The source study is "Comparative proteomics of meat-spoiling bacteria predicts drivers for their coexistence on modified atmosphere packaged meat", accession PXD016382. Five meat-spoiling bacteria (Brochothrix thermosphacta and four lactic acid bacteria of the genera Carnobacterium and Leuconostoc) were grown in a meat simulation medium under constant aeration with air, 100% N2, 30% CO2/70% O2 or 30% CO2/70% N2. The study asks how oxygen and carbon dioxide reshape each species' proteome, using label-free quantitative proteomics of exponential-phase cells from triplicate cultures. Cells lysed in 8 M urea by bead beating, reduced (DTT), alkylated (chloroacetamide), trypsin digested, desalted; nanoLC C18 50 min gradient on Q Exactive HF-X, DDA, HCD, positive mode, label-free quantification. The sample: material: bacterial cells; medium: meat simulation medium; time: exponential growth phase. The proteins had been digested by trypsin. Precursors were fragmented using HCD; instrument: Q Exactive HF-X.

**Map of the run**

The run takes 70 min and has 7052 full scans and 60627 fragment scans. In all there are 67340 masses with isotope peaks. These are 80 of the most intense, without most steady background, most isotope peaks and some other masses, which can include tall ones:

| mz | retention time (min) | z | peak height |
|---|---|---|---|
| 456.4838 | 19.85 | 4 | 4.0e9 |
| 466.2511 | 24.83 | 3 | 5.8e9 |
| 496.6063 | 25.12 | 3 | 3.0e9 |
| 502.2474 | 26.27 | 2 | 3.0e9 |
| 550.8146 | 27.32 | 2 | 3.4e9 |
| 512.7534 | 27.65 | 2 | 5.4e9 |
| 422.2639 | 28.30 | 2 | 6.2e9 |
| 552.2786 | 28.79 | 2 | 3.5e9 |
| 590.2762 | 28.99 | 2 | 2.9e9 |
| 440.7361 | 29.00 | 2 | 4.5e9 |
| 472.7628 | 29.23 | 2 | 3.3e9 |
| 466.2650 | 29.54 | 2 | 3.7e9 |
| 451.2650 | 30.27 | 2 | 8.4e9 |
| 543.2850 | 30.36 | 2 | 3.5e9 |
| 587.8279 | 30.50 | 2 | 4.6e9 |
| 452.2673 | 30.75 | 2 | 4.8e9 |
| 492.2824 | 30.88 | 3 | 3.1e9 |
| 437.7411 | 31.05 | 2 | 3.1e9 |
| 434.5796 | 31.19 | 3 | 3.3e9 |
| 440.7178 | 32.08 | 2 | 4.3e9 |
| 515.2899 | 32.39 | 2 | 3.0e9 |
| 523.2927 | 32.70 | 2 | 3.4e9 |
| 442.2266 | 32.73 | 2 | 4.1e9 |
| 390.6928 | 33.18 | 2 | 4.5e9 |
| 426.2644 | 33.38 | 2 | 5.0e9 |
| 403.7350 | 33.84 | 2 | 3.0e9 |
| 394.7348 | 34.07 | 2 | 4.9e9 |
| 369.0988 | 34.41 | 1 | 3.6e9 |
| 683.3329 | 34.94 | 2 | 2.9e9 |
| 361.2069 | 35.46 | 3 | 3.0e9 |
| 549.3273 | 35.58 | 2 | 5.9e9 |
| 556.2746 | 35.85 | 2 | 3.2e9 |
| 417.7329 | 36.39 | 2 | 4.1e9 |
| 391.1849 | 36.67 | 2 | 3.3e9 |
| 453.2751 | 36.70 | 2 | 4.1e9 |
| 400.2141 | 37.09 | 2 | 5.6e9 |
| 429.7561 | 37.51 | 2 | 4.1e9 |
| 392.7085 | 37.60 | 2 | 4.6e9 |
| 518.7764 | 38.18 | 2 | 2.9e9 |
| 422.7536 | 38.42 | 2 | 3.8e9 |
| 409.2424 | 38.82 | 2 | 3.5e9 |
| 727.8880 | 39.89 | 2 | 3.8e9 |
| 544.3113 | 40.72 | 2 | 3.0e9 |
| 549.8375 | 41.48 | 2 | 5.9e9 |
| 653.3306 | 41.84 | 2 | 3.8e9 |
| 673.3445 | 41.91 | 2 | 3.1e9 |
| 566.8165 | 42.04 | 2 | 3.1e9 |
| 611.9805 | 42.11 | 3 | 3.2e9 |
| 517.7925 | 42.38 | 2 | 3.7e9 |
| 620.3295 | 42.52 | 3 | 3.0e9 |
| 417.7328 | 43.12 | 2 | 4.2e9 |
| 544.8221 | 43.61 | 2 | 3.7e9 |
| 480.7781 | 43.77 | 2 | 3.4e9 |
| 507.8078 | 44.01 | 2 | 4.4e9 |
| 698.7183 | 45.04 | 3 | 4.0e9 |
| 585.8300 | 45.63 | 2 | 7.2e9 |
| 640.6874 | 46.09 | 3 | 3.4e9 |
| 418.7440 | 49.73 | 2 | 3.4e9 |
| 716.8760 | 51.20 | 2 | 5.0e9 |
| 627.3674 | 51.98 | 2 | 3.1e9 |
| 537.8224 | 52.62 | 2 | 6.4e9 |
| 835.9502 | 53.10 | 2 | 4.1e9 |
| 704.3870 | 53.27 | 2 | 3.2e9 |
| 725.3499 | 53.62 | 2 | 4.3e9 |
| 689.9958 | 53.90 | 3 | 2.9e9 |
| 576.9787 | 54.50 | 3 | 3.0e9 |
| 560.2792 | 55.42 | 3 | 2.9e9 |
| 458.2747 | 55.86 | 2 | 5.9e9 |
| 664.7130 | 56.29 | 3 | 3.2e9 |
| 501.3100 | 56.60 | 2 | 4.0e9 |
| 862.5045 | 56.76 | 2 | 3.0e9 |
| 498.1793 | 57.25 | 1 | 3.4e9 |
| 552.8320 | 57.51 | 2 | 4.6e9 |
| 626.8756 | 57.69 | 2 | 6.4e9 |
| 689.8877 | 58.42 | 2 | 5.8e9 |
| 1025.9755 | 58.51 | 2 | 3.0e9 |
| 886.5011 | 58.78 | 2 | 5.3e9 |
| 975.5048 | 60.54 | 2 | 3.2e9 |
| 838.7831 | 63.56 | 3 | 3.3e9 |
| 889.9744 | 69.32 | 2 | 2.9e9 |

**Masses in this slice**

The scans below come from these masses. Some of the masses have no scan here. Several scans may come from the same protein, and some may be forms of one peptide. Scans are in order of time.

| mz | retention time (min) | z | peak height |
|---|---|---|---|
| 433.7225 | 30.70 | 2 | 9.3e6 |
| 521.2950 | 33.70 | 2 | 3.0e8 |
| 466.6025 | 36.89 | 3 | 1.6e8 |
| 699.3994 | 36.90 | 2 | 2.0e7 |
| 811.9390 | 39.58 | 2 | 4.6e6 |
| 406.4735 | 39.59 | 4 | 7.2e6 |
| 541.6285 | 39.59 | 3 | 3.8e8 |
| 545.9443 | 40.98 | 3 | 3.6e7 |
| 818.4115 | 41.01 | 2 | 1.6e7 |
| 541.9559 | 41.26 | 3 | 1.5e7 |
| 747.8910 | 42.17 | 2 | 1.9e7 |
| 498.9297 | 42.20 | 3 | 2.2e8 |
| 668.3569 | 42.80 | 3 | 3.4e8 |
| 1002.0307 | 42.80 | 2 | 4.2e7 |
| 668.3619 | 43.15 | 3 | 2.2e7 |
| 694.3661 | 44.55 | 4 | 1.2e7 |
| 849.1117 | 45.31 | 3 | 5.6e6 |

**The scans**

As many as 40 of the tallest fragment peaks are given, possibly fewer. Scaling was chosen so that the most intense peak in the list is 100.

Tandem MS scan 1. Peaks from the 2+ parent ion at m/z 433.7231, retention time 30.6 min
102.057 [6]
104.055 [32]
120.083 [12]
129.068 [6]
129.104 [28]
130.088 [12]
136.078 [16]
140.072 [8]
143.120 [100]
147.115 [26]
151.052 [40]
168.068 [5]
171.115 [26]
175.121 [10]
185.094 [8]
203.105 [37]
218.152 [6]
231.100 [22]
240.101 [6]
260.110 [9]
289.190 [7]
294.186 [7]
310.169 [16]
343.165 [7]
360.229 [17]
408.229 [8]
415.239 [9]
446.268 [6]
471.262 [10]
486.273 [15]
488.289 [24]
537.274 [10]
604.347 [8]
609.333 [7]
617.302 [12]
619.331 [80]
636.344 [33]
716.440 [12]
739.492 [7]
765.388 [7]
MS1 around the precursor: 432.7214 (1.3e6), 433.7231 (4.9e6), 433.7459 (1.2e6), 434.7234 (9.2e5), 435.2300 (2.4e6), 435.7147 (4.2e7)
Peak annotations:
- 147.115: y1 +K
- 294.186: y2 +F
- 408.229: y3 +N
- 537.274: y4 +E
- 636.344: y5 +V
- 765.388: y6 +E
- 231.100: b2 +TE
- 129.104: y1-H2O
- 130.088: y1-NH3
- 203.105: a2
- 343.165: internal VEN
- 102.057: E immonium
- 120.083: F immonium
Putative IDs:
  TEVENFK: near certain, 99%
Source protein: Cell division initiation protein DivIVA (C122C_1886, A0A9Q3XTJ8)

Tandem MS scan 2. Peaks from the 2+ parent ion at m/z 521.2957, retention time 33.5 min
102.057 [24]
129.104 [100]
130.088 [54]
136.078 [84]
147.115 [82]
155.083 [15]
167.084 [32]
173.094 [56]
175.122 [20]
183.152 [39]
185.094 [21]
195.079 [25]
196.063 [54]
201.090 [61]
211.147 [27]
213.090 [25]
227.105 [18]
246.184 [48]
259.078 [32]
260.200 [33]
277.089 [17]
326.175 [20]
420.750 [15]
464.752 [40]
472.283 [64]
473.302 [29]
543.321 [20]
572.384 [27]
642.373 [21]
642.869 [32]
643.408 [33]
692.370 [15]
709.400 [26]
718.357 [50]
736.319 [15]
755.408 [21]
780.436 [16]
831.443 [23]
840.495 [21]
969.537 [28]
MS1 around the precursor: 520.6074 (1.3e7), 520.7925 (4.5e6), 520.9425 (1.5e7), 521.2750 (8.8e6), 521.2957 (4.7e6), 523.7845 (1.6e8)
Peak annotations:
- 175.122: y1 +R
- 718.357: y7
- 831.443: y8 +I
- 464.752: y9²⁺ +P
- 211.147: b2 +LP
- 183.152: a2
Putative IDs:
  LPIGQATADR: very likely, 90%
Source protein: Cell division initiation protein DivIVA (C122C_1886, A0A9Q3XTJ8)

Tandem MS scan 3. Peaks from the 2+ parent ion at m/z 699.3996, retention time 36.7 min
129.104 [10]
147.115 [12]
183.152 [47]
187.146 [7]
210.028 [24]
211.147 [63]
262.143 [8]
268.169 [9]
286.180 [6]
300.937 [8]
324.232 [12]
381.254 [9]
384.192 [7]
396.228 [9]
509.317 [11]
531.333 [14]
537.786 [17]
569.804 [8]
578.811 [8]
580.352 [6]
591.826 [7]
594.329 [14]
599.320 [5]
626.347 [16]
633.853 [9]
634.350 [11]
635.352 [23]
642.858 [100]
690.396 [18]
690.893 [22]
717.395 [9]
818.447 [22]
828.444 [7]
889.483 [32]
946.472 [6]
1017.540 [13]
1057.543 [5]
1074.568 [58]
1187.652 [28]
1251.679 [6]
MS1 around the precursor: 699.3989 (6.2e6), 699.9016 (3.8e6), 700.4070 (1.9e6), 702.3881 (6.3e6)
Compared with scan 2, this peptide measures about 356.21 Da heavier. Recurring here: scan 2's b2. Shifted by that mass, divided by the ion's charge: that scan's y1 to 531.333 (y4 here), y7 to 1074.568 (y10 here), y8 to 1187.652 (y11 here), y9²⁺ to 642.858 (y12²⁺ here).
Peak annotations:
- 147.115: y1 +K
- 262.143: y2 +D
- 531.333: y4 +RI
- 717.395: y6 +AD
- 818.447: y7 +T
- 889.483: y8 +A
- 1017.540: y9 +Q
- 1074.568: y10 +G
- 537.786: y10²⁺
- 1187.652: y11 +I
- 594.329: y11²⁺
- 642.858: y12²⁺ +P
- 211.147: b2 +LP
- 324.232: b3 +I
- 381.254: b4 +G
- 509.317: b5 +Q
- 580.352: b6 +A
- 1251.679: b12
- 626.347: b12²⁺
- 129.104: y1-H2O
- 1057.543: y10-NH3
- 633.853: y12-H2O²⁺
- 183.152: a2
- 690.396: p-H2O²⁺
- 690.893: p-NH3²⁺
- 268.169: internal PIG
- 396.228: internal PIGQ
- 634.350: y12-H2O²⁺+i
Putative IDs:
  LPIGQATADRIDK: near certain, 99%
Source protein: Cell division initiation protein DivIVA (C122C_1886, A0A9Q3XTJ8)

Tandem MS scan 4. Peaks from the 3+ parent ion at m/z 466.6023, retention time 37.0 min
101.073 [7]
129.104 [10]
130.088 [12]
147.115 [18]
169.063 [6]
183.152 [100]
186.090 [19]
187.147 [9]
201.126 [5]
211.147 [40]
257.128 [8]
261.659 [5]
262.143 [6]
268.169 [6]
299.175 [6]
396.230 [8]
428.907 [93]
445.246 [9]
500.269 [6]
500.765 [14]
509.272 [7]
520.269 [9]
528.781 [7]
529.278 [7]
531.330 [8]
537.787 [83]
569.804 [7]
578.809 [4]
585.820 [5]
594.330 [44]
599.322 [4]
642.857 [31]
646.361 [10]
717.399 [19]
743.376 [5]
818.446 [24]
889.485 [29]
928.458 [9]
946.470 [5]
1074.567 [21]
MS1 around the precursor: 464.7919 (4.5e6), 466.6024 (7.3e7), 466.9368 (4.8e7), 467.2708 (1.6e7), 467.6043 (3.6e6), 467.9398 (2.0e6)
The same neutral mass as scan 3, at another charge and at about the same time. Recurring here: that scan's y4, y6, y7, y8, y10, y10²⁺, y11²⁺ and y12²⁺.
Peak annotations:
- 147.115: y1 +K
- 262.143: y2 +D
- 531.330: y4 +RI
- 646.361: y5 +D
- 717.399: y6 +A
- 818.446: y7 +T
- 889.485: y8 +A
- 445.246: y8²⁺
- 509.272: y9²⁺ +Q
- 1074.567: y10 +G
- 537.787: y10²⁺
- 594.330: y11²⁺ +I
- 642.857: y12²⁺ +P
- 428.907: y12³⁺
- 211.147: b2 +LP
- 129.104: y1-H2O
- 130.088: y1-NH3
- 500.269: y9-H2O²⁺
- 500.765: y9-NH3²⁺
- 528.781: y10-H2O²⁺
- 529.278: y10-NH3²⁺
- 585.820: y11-NH3²⁺
- 183.152: a2
- 186.090: internal GQ
- 257.128: internal GQA
- 268.169: internal PIG
- 299.175: internal IGQ
- 396.230: internal PIGQ
- 101.073: Q immonium
Putative IDs:
  LPIGQATADRIDK: near certain, 99%
Source protein: Cell division initiation protein DivIVA (C122C_1886, A0A9Q3XTJ8)

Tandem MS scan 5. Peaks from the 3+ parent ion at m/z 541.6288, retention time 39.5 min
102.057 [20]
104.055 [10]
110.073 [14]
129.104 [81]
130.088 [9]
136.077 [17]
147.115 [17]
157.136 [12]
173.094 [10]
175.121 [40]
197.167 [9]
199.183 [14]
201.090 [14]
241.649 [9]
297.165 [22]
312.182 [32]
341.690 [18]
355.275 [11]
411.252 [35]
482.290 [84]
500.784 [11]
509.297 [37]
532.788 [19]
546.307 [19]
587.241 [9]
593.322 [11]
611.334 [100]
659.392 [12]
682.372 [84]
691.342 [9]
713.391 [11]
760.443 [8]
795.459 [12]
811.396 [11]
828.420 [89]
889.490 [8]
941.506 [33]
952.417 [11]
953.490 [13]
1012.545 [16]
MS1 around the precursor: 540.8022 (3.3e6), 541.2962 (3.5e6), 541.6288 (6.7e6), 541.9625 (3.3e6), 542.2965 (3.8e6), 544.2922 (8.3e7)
Peak annotations:
- 175.121: y1 +R
- 312.182: y2 +H
- 411.252: y3 +V
- 482.290: y4 +A
- 241.649: y4²⁺
- 611.334: y5 +E
- 682.372: y6 +A
- 341.690: y6²⁺
- 795.459: y7 +L
- 691.342: y12²⁺
- 355.275: b3 +KLL
- 713.391: b6 +END
- 828.420: b7 +D
- 941.506: b8 +L
- 1012.545: b9 +A
- 593.322: y5-H2O
- 297.165: y5-H2O²⁺
- 811.396: b7-NH3
- 173.094: internal AE-CO
- 201.090: internal AE
- 102.057: E immonium
- 110.073: H immonium
Putative IDs:
  KLLENDDLAEAVHR: near certain, 99%
Source protein: Cell division initiation protein DivIVA (C122C_1886, A0A9Q3XTJ8)

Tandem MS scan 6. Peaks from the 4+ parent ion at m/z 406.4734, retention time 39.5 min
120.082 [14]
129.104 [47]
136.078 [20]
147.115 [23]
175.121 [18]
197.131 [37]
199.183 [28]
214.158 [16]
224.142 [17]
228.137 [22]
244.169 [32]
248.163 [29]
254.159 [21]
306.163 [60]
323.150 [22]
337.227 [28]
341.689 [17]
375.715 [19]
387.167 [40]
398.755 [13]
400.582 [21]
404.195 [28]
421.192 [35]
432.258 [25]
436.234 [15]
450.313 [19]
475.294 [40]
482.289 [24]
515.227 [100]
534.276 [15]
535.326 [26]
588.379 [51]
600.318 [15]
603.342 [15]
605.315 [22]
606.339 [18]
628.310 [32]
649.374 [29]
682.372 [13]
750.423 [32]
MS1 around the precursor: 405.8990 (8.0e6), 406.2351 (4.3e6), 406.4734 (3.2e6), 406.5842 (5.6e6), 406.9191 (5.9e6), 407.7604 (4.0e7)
Same neutral mass as scan 5, in a different charge state and at about the same time. Shared peaks include that scan's y1, y4, y6 and y6²⁺.
Peak annotations:
- 175.121: y1 +R
- 482.289: y4 +AVH
- 682.372: y6 +AE
- 341.689: y6²⁺
Putative IDs:
  KLLENDDLAEAVHR: very likely, 90%
Source protein: Cell division initiation protein DivIVA (C122C_1886, A0A9Q3XTJ8)
Probable second peptide in the scan: RDDQIINLTK/3 at m/z 405.90, with y1 147.115, y2 248.163, b3 387.167, y4 475.294, b4 515.227, y5 588.379, b5 628.310

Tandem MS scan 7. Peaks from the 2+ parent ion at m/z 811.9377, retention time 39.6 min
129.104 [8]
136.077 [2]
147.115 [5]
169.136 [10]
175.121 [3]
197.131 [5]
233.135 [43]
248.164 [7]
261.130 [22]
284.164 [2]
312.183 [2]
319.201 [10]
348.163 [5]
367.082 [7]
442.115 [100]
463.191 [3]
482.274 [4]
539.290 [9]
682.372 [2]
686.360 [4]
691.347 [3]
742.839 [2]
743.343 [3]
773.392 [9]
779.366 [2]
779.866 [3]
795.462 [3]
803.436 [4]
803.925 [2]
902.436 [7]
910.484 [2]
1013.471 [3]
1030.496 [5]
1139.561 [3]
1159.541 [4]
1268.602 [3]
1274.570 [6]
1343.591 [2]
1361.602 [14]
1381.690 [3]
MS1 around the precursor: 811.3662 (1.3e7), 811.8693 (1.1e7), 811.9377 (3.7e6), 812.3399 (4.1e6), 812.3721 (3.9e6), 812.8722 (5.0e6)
Same neutral mass as scan 5, at another charge and at about the same time. The peaks in common include scan 5's y1, y2, y6, y7 and y12²⁺.
Peak annotations:
- 175.121: y1 +R
- 312.183: y2 +H
- 682.372: y6
- 795.462: y7 +L
- 910.484: y8 +D
- 1139.561: y10 +ND
- 1268.602: y11 +E
- 1381.690: y12 +L
- 691.347: y12²⁺
Putative IDs:
  KLLENDDLAEAVHR: very likely, 90%
Source protein: Cell division initiation protein DivIVA (C122C_1886, A0A9Q3XTJ8)
Probable second peptide in the scan: M[+15.9949]LSDEQESFGYATK/2 at m/z 811.37, with y1 147.115, y2 248.164, b2 261.130, y3 319.201, b3 348.163, b4 463.191, y5 539.290, y6 686.360, y7 773.392, y8 902.436, y9 1030.496, y10 1159.541, y11 1274.570, y12 1361.602

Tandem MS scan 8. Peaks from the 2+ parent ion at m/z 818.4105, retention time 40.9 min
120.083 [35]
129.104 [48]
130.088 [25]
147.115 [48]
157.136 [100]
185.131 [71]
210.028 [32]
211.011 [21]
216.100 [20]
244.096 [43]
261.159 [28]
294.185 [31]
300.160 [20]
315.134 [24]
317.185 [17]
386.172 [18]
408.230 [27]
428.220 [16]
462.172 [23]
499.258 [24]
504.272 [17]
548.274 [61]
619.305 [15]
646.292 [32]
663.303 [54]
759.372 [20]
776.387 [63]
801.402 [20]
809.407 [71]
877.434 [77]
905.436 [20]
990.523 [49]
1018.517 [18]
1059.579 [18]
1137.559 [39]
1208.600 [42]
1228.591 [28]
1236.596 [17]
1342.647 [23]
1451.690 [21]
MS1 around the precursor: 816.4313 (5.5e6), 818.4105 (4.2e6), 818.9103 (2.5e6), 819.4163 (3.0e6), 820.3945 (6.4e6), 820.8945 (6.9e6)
Compared with scan 1, this peptide measures about 769.37 Da heavier. The peaks in common include that scan's y1, y2 and y3.
Peak annotations:
- 147.115: y1 +K
- 294.185: y2 +F
- 408.230: y3 +N
- 1228.591: b10
- 1342.647: b11 +N
- 129.104: y1-H2O
- 130.088: y1-NH3
- 809.407: p-H2O²⁺
- 120.083: F immonium
Putative IDs:
  EQNELRTEVENFK: very likely, 90%
Source protein: Cell division initiation protein DivIVA (C122C_1886, A0A9Q3XTJ8)

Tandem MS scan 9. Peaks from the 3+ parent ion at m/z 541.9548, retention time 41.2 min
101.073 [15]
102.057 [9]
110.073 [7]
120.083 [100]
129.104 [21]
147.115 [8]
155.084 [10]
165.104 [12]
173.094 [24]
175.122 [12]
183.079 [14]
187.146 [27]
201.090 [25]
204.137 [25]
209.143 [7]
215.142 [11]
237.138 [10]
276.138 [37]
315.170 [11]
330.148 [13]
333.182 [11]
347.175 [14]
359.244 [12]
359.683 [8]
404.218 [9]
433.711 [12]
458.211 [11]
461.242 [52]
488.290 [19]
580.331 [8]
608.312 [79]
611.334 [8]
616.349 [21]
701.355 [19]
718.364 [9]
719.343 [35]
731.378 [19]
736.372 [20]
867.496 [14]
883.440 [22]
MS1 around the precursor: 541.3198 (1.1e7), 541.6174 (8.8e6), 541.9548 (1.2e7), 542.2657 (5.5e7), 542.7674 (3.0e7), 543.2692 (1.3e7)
Peak annotations: -
Putative IDs: none found

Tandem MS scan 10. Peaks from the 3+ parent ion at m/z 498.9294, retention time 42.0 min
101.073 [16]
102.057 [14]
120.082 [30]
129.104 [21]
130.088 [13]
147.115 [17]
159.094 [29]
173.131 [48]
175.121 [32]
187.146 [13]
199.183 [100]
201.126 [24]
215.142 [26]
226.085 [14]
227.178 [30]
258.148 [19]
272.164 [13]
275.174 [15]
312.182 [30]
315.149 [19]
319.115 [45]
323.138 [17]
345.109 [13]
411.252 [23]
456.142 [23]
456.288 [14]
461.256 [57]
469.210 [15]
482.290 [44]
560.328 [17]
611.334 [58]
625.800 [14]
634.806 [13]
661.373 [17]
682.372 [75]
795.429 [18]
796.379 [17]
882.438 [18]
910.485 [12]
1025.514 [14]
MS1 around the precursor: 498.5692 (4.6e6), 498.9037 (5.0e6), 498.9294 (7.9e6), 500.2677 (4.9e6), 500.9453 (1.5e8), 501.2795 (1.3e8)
Relative to scan 7, the neutral mass is about 128.09 Da lighter. Shared peaks include that scan's y1, y2, y6 and y8.
Peak annotations:
- 175.121: y1 +R
- 312.182: y2 +H
- 411.252: y3 +V
- 482.290: y4 +A
- 611.334: y5 +E
- 682.372: y6 +A
- 910.485: y8 +DL
- 1025.514: y9 +D
- 634.806: y11²⁺ +EN
- 227.178: b2 +LL
- 625.800: y11-H2O²⁺
- 796.379: b7-NH3
- 199.183: a2
- 345.109: internal NDD
- 102.057: E immonium
Putative IDs:
  LLENDDLAEAVHR: near certain, 99%
Source protein: Cell division initiation protein DivIVA (C122C_1886, A0A9Q3XTJ8)

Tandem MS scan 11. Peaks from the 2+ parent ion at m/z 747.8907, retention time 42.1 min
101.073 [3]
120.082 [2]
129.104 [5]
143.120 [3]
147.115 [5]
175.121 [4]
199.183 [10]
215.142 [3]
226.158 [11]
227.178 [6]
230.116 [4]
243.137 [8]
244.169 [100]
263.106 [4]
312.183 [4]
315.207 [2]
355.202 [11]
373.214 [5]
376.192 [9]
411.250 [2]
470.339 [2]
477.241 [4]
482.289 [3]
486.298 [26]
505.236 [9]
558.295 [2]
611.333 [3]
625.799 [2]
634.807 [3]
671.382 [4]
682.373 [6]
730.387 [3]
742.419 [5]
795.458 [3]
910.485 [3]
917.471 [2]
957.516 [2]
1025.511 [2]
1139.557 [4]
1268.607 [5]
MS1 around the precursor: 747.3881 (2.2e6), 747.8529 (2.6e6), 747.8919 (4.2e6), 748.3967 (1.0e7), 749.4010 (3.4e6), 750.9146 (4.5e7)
Same neutral mass as scan 10, at another charge and at about the same time. Shared peaks include that scan's y2, y3, y4, y5, y6, y8, y9 and y11²⁺.
Peak annotations:
- 175.121: y1 +R
- 312.183: y2 +H
- 411.250: y3 +V
- 482.289: y4 +A
- 611.333: y5 +E
- 682.373: y6 +A
- 795.458: y7 +L
- 910.485: y8 +D
- 1025.511: y9 +D
- 1139.557: y10 +N
- 1268.607: y11 +E
- 634.807: y11²⁺
- 227.178: b2 +LL
- 625.799: y11-H2O²⁺
- 199.183: a2
Putative IDs:
  LLENDDLAEAVHR: near certain, 99%
Source protein: Cell division initiation protein DivIVA (C122C_1886, A0A9Q3XTJ8)

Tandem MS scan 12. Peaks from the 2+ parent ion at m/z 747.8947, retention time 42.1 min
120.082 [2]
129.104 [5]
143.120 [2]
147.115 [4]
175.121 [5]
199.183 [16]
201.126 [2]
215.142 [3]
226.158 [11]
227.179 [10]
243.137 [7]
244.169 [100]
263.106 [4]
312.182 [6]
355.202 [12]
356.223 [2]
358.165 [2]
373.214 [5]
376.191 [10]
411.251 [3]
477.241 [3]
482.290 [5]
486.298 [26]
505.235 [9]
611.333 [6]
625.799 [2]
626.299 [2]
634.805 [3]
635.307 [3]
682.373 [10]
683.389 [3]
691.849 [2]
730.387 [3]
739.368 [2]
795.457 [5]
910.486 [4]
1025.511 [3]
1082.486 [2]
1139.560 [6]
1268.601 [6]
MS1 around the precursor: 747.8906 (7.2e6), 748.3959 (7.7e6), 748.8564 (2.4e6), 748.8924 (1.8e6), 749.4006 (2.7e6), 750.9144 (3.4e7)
Same precursor as scan 11 and at about the same time. Shared peaks include scan 11's y5, y6, y7, y8, y9, y10, y11 and y11²⁺.
Peak annotations:
- 175.121: y1 +R
- 312.182: y2 +H
- 411.251: y3 +V
- 482.290: y4 +A
- 611.333: y5 +E
- 682.373: y6 +A
- 795.457: y7 +L
- 910.486: y8 +D
- 1025.511: y9 +D
- 1139.560: y10 +N
- 1268.601: y11 +E
- 634.805: y11²⁺
- 227.179: b2 +LL
- 356.223: b3 +E
- 625.799: y11-H2O²⁺
- 199.183: a2
- 626.299: y11-H2O²⁺+i
- 635.307: y11²⁺+i
Putative IDs:
  LLENDDLAEAVHR: very likely, 90%
Source protein: Cell division initiation protein DivIVA (C122C_1886, A0A9Q3XTJ8)

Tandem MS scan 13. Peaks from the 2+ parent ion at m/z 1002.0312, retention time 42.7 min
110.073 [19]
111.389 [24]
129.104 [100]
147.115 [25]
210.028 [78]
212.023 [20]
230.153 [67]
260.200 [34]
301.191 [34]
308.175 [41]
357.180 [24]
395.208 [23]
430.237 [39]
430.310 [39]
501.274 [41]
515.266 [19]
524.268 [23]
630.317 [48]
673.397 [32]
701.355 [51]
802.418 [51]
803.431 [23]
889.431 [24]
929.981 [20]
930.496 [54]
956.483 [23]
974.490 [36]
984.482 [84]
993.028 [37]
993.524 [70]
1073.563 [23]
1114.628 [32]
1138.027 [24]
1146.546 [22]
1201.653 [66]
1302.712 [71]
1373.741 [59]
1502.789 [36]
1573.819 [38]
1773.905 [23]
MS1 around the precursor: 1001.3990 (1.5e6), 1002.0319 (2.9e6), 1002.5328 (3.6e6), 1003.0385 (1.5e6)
Peak annotations:
- 147.115: y1 +K
- 260.200: y2 +I
- 430.310: y4 +GL
- 673.397: y6 +NE
- 930.496: y8 +QE
- 1114.628: y10 +LA
- 1201.653: y11 +S
- 1302.712: y12 +T
- 1373.741: y13 +A
- 1502.789: y14 +E
- 1573.819: y15 +A
- 1773.905: y17 +AE
- 230.153: b2 +TK
- 301.191: b3 +A
- 430.237: b4 +E
- 501.274: b5 +A
- 630.317: b6 +E
- 701.355: b7 +A
- 802.418: b8 +T
- 889.431: b9 +S
- 1073.563: b11 +LA
- 129.104: y1-H2O
- 993.028: p-H2O²⁺
- 993.524: p-NH3²⁺
Putative IDs:
  TKAEAEATSLAQENEGLIK: near certain, 99%
Source protein: Cell division initiation protein DivIVA (C122C_1886, A0A9Q3XTJ8)

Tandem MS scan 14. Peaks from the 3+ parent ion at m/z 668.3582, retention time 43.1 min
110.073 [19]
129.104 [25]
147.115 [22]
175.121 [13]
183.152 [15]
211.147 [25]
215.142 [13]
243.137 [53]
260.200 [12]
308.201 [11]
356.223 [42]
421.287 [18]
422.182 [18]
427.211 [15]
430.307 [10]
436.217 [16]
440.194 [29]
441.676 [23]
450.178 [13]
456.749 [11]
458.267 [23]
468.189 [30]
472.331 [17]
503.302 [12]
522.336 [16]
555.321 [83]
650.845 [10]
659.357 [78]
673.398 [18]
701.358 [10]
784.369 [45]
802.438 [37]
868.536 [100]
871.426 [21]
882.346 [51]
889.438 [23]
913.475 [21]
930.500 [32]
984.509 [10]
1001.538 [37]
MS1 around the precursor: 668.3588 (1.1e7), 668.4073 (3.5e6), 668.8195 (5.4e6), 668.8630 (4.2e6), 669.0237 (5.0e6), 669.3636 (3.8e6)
Same neutral mass as scan 13, at another charge and at about the same time. The peaks in common include that scan's b7, b9, y1, y2, y4, y6 and y8.
Peak annotations:
- 147.115: y1 +K
- 260.200: y2 +I
- 430.307: y4 +GL
- 673.398: y6 +NE
- 802.438: y7 +E
- 930.500: y8 +Q
- 1001.538: y9 +A
- 701.358: b7
- 889.438: b9 +TS
- 129.104: y1-H2O
- 913.475: y8-NH3
- 456.749: y8-H2O²⁺
- 871.426: b9-H2O
- 436.217: b9-H2O²⁺
- 984.509: b10-H2O
Putative IDs:
  TKAEAEATSLAQENEGLIK: near certain, 99%
Source protein: Cell division initiation protein DivIVA (C122C_1886, A0A9Q3XTJ8)

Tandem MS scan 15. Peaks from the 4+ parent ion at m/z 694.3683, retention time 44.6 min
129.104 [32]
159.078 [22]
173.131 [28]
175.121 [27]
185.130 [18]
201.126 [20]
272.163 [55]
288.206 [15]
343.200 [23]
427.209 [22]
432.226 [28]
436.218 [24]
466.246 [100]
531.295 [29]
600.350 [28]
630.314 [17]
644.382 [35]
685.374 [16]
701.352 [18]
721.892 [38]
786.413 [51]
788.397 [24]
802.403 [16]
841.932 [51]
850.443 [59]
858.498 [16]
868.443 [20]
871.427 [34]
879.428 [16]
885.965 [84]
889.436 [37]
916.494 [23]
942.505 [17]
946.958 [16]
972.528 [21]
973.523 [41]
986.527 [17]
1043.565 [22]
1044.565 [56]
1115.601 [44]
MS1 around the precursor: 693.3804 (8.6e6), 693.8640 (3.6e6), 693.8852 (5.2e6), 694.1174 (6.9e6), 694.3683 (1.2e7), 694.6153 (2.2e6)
Peak annotations:
- 175.121: y1 +R
- 288.206: y2 +L
- 531.295: y4 +NE
- 788.397: y6 +EQ
- 916.494: y7 +K
- 600.350: y10²⁺ +GLI
- 721.892: y12²⁺ +NE
- 786.413: y13²⁺ +E
- 850.443: y14²⁺ +Q
- 885.965: y15²⁺ +A
- 942.505: y16²⁺ +L
- 630.314: b6
- 701.352: b7 +A
- 802.403: b8 +T
- 889.436: b9 +S
- 841.932: y14-NH3²⁺
- 871.427: b9-H2O
- 436.218: b9-H2O²⁺
- 173.131: internal SL-CO
- 185.130: internal LA
- 201.126: internal SL
- 272.163: internal SLA
Putative IDs:
  TKAEAEATSLAQENEGLIKEQNELR at M+2: near certain, 99%
Source protein: Cell division initiation protein DivIVA (C122C_1886, A0A9Q3XTJ8)

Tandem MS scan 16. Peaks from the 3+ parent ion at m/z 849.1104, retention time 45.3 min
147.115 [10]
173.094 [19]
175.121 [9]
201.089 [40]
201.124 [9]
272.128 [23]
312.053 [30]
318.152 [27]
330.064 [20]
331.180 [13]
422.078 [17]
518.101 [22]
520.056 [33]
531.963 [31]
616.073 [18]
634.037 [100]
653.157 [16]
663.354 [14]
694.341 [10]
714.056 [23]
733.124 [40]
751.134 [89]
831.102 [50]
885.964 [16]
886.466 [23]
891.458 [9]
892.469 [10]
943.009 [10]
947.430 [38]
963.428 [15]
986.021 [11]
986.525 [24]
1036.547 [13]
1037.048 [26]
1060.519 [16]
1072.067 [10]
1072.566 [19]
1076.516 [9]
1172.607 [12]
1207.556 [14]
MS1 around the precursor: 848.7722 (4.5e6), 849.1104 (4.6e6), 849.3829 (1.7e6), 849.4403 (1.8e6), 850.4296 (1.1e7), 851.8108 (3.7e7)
Peak annotations:
- 175.121: y1 +R
- 885.964: y15²⁺
- 986.021: y17²⁺ +SL
- 1036.547: y18²⁺ +T
- 1072.067: y19²⁺ +A
- 201.089: b2 +AE
- 272.128: b3 +A
- 173.094: a2
- 886.466: y15²⁺+i
- 986.525: y17²⁺+i
- 1037.048: y18²⁺+i
- 1072.566: y19²⁺+i
Putative IDs:
  AEAEATSLAQENEGLIKEQNELR at M+2: very likely, 85%
Source protein: Cell division initiation protein DivIVA (C122C_1886, A0A9Q3XTJ8)

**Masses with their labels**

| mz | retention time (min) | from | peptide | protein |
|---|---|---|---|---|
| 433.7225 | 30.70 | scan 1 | TEVENFK | Cell division initiation protein DivIVA (A0A9Q3XTJ8) |
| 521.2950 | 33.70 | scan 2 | LPIGQATADR | Cell division initiation protein DivIVA (A0A9Q3XTJ8) |
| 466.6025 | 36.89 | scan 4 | LPIGQATADRIDK | Cell division initiation protein DivIVA (A0A9Q3XTJ8) |
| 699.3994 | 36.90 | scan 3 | LPIGQATADRIDK | Cell division initiation protein DivIVA (A0A9Q3XTJ8) |
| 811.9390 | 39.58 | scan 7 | KLLENDDLAEAVHR | Cell division initiation protein DivIVA (A0A9Q3XTJ8) |
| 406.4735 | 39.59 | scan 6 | KLLENDDLAEAVHR | Cell division initiation protein DivIVA (A0A9Q3XTJ8) |
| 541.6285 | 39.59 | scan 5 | KLLENDDLAEAVHR | Cell division initiation protein DivIVA (A0A9Q3XTJ8) |
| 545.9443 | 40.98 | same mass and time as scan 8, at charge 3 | EQNELRTEVENFK | Cell division initiation protein DivIVA (A0A9Q3XTJ8) |
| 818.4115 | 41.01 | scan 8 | EQNELRTEVENFK | Cell division initiation protein DivIVA (A0A9Q3XTJ8) |
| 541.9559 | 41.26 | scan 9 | unassigned | - |
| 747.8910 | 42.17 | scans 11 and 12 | LLENDDLAEAVHR | Cell division initiation protein DivIVA (A0A9Q3XTJ8) |
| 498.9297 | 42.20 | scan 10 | LLENDDLAEAVHR | Cell division initiation protein DivIVA (A0A9Q3XTJ8) |
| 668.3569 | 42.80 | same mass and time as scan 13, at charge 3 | TKAEAEATSLAQENEGLIK | Cell division initiation protein DivIVA (A0A9Q3XTJ8) |
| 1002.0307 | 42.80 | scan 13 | TKAEAEATSLAQENEGLIK | Cell division initiation protein DivIVA (A0A9Q3XTJ8) |
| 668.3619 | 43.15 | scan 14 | TKAEAEATSLAQENEGLIK | Cell division initiation protein DivIVA (A0A9Q3XTJ8) |
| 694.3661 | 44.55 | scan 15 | TKAEAEATSLAQENEGLIKEQNELR at M+2 | Cell division initiation protein DivIVA (A0A9Q3XTJ8) |
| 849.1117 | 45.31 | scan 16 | AEAEATSLAQENEGLIKEQNELR at M+2 | Cell division initiation protein DivIVA (A0A9Q3XTJ8) |

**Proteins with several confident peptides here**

- Scans 1, 2, 3, 4, 5, 6, 7, 8, 10, 11, 12, 13, 14, 15 and 16: 9 peptides of Cell division initiation protein DivIVA (C122C_1886, A0A9Q3XTJ8). These scans cover residues 110-141 and 153-179 of its 229 residues.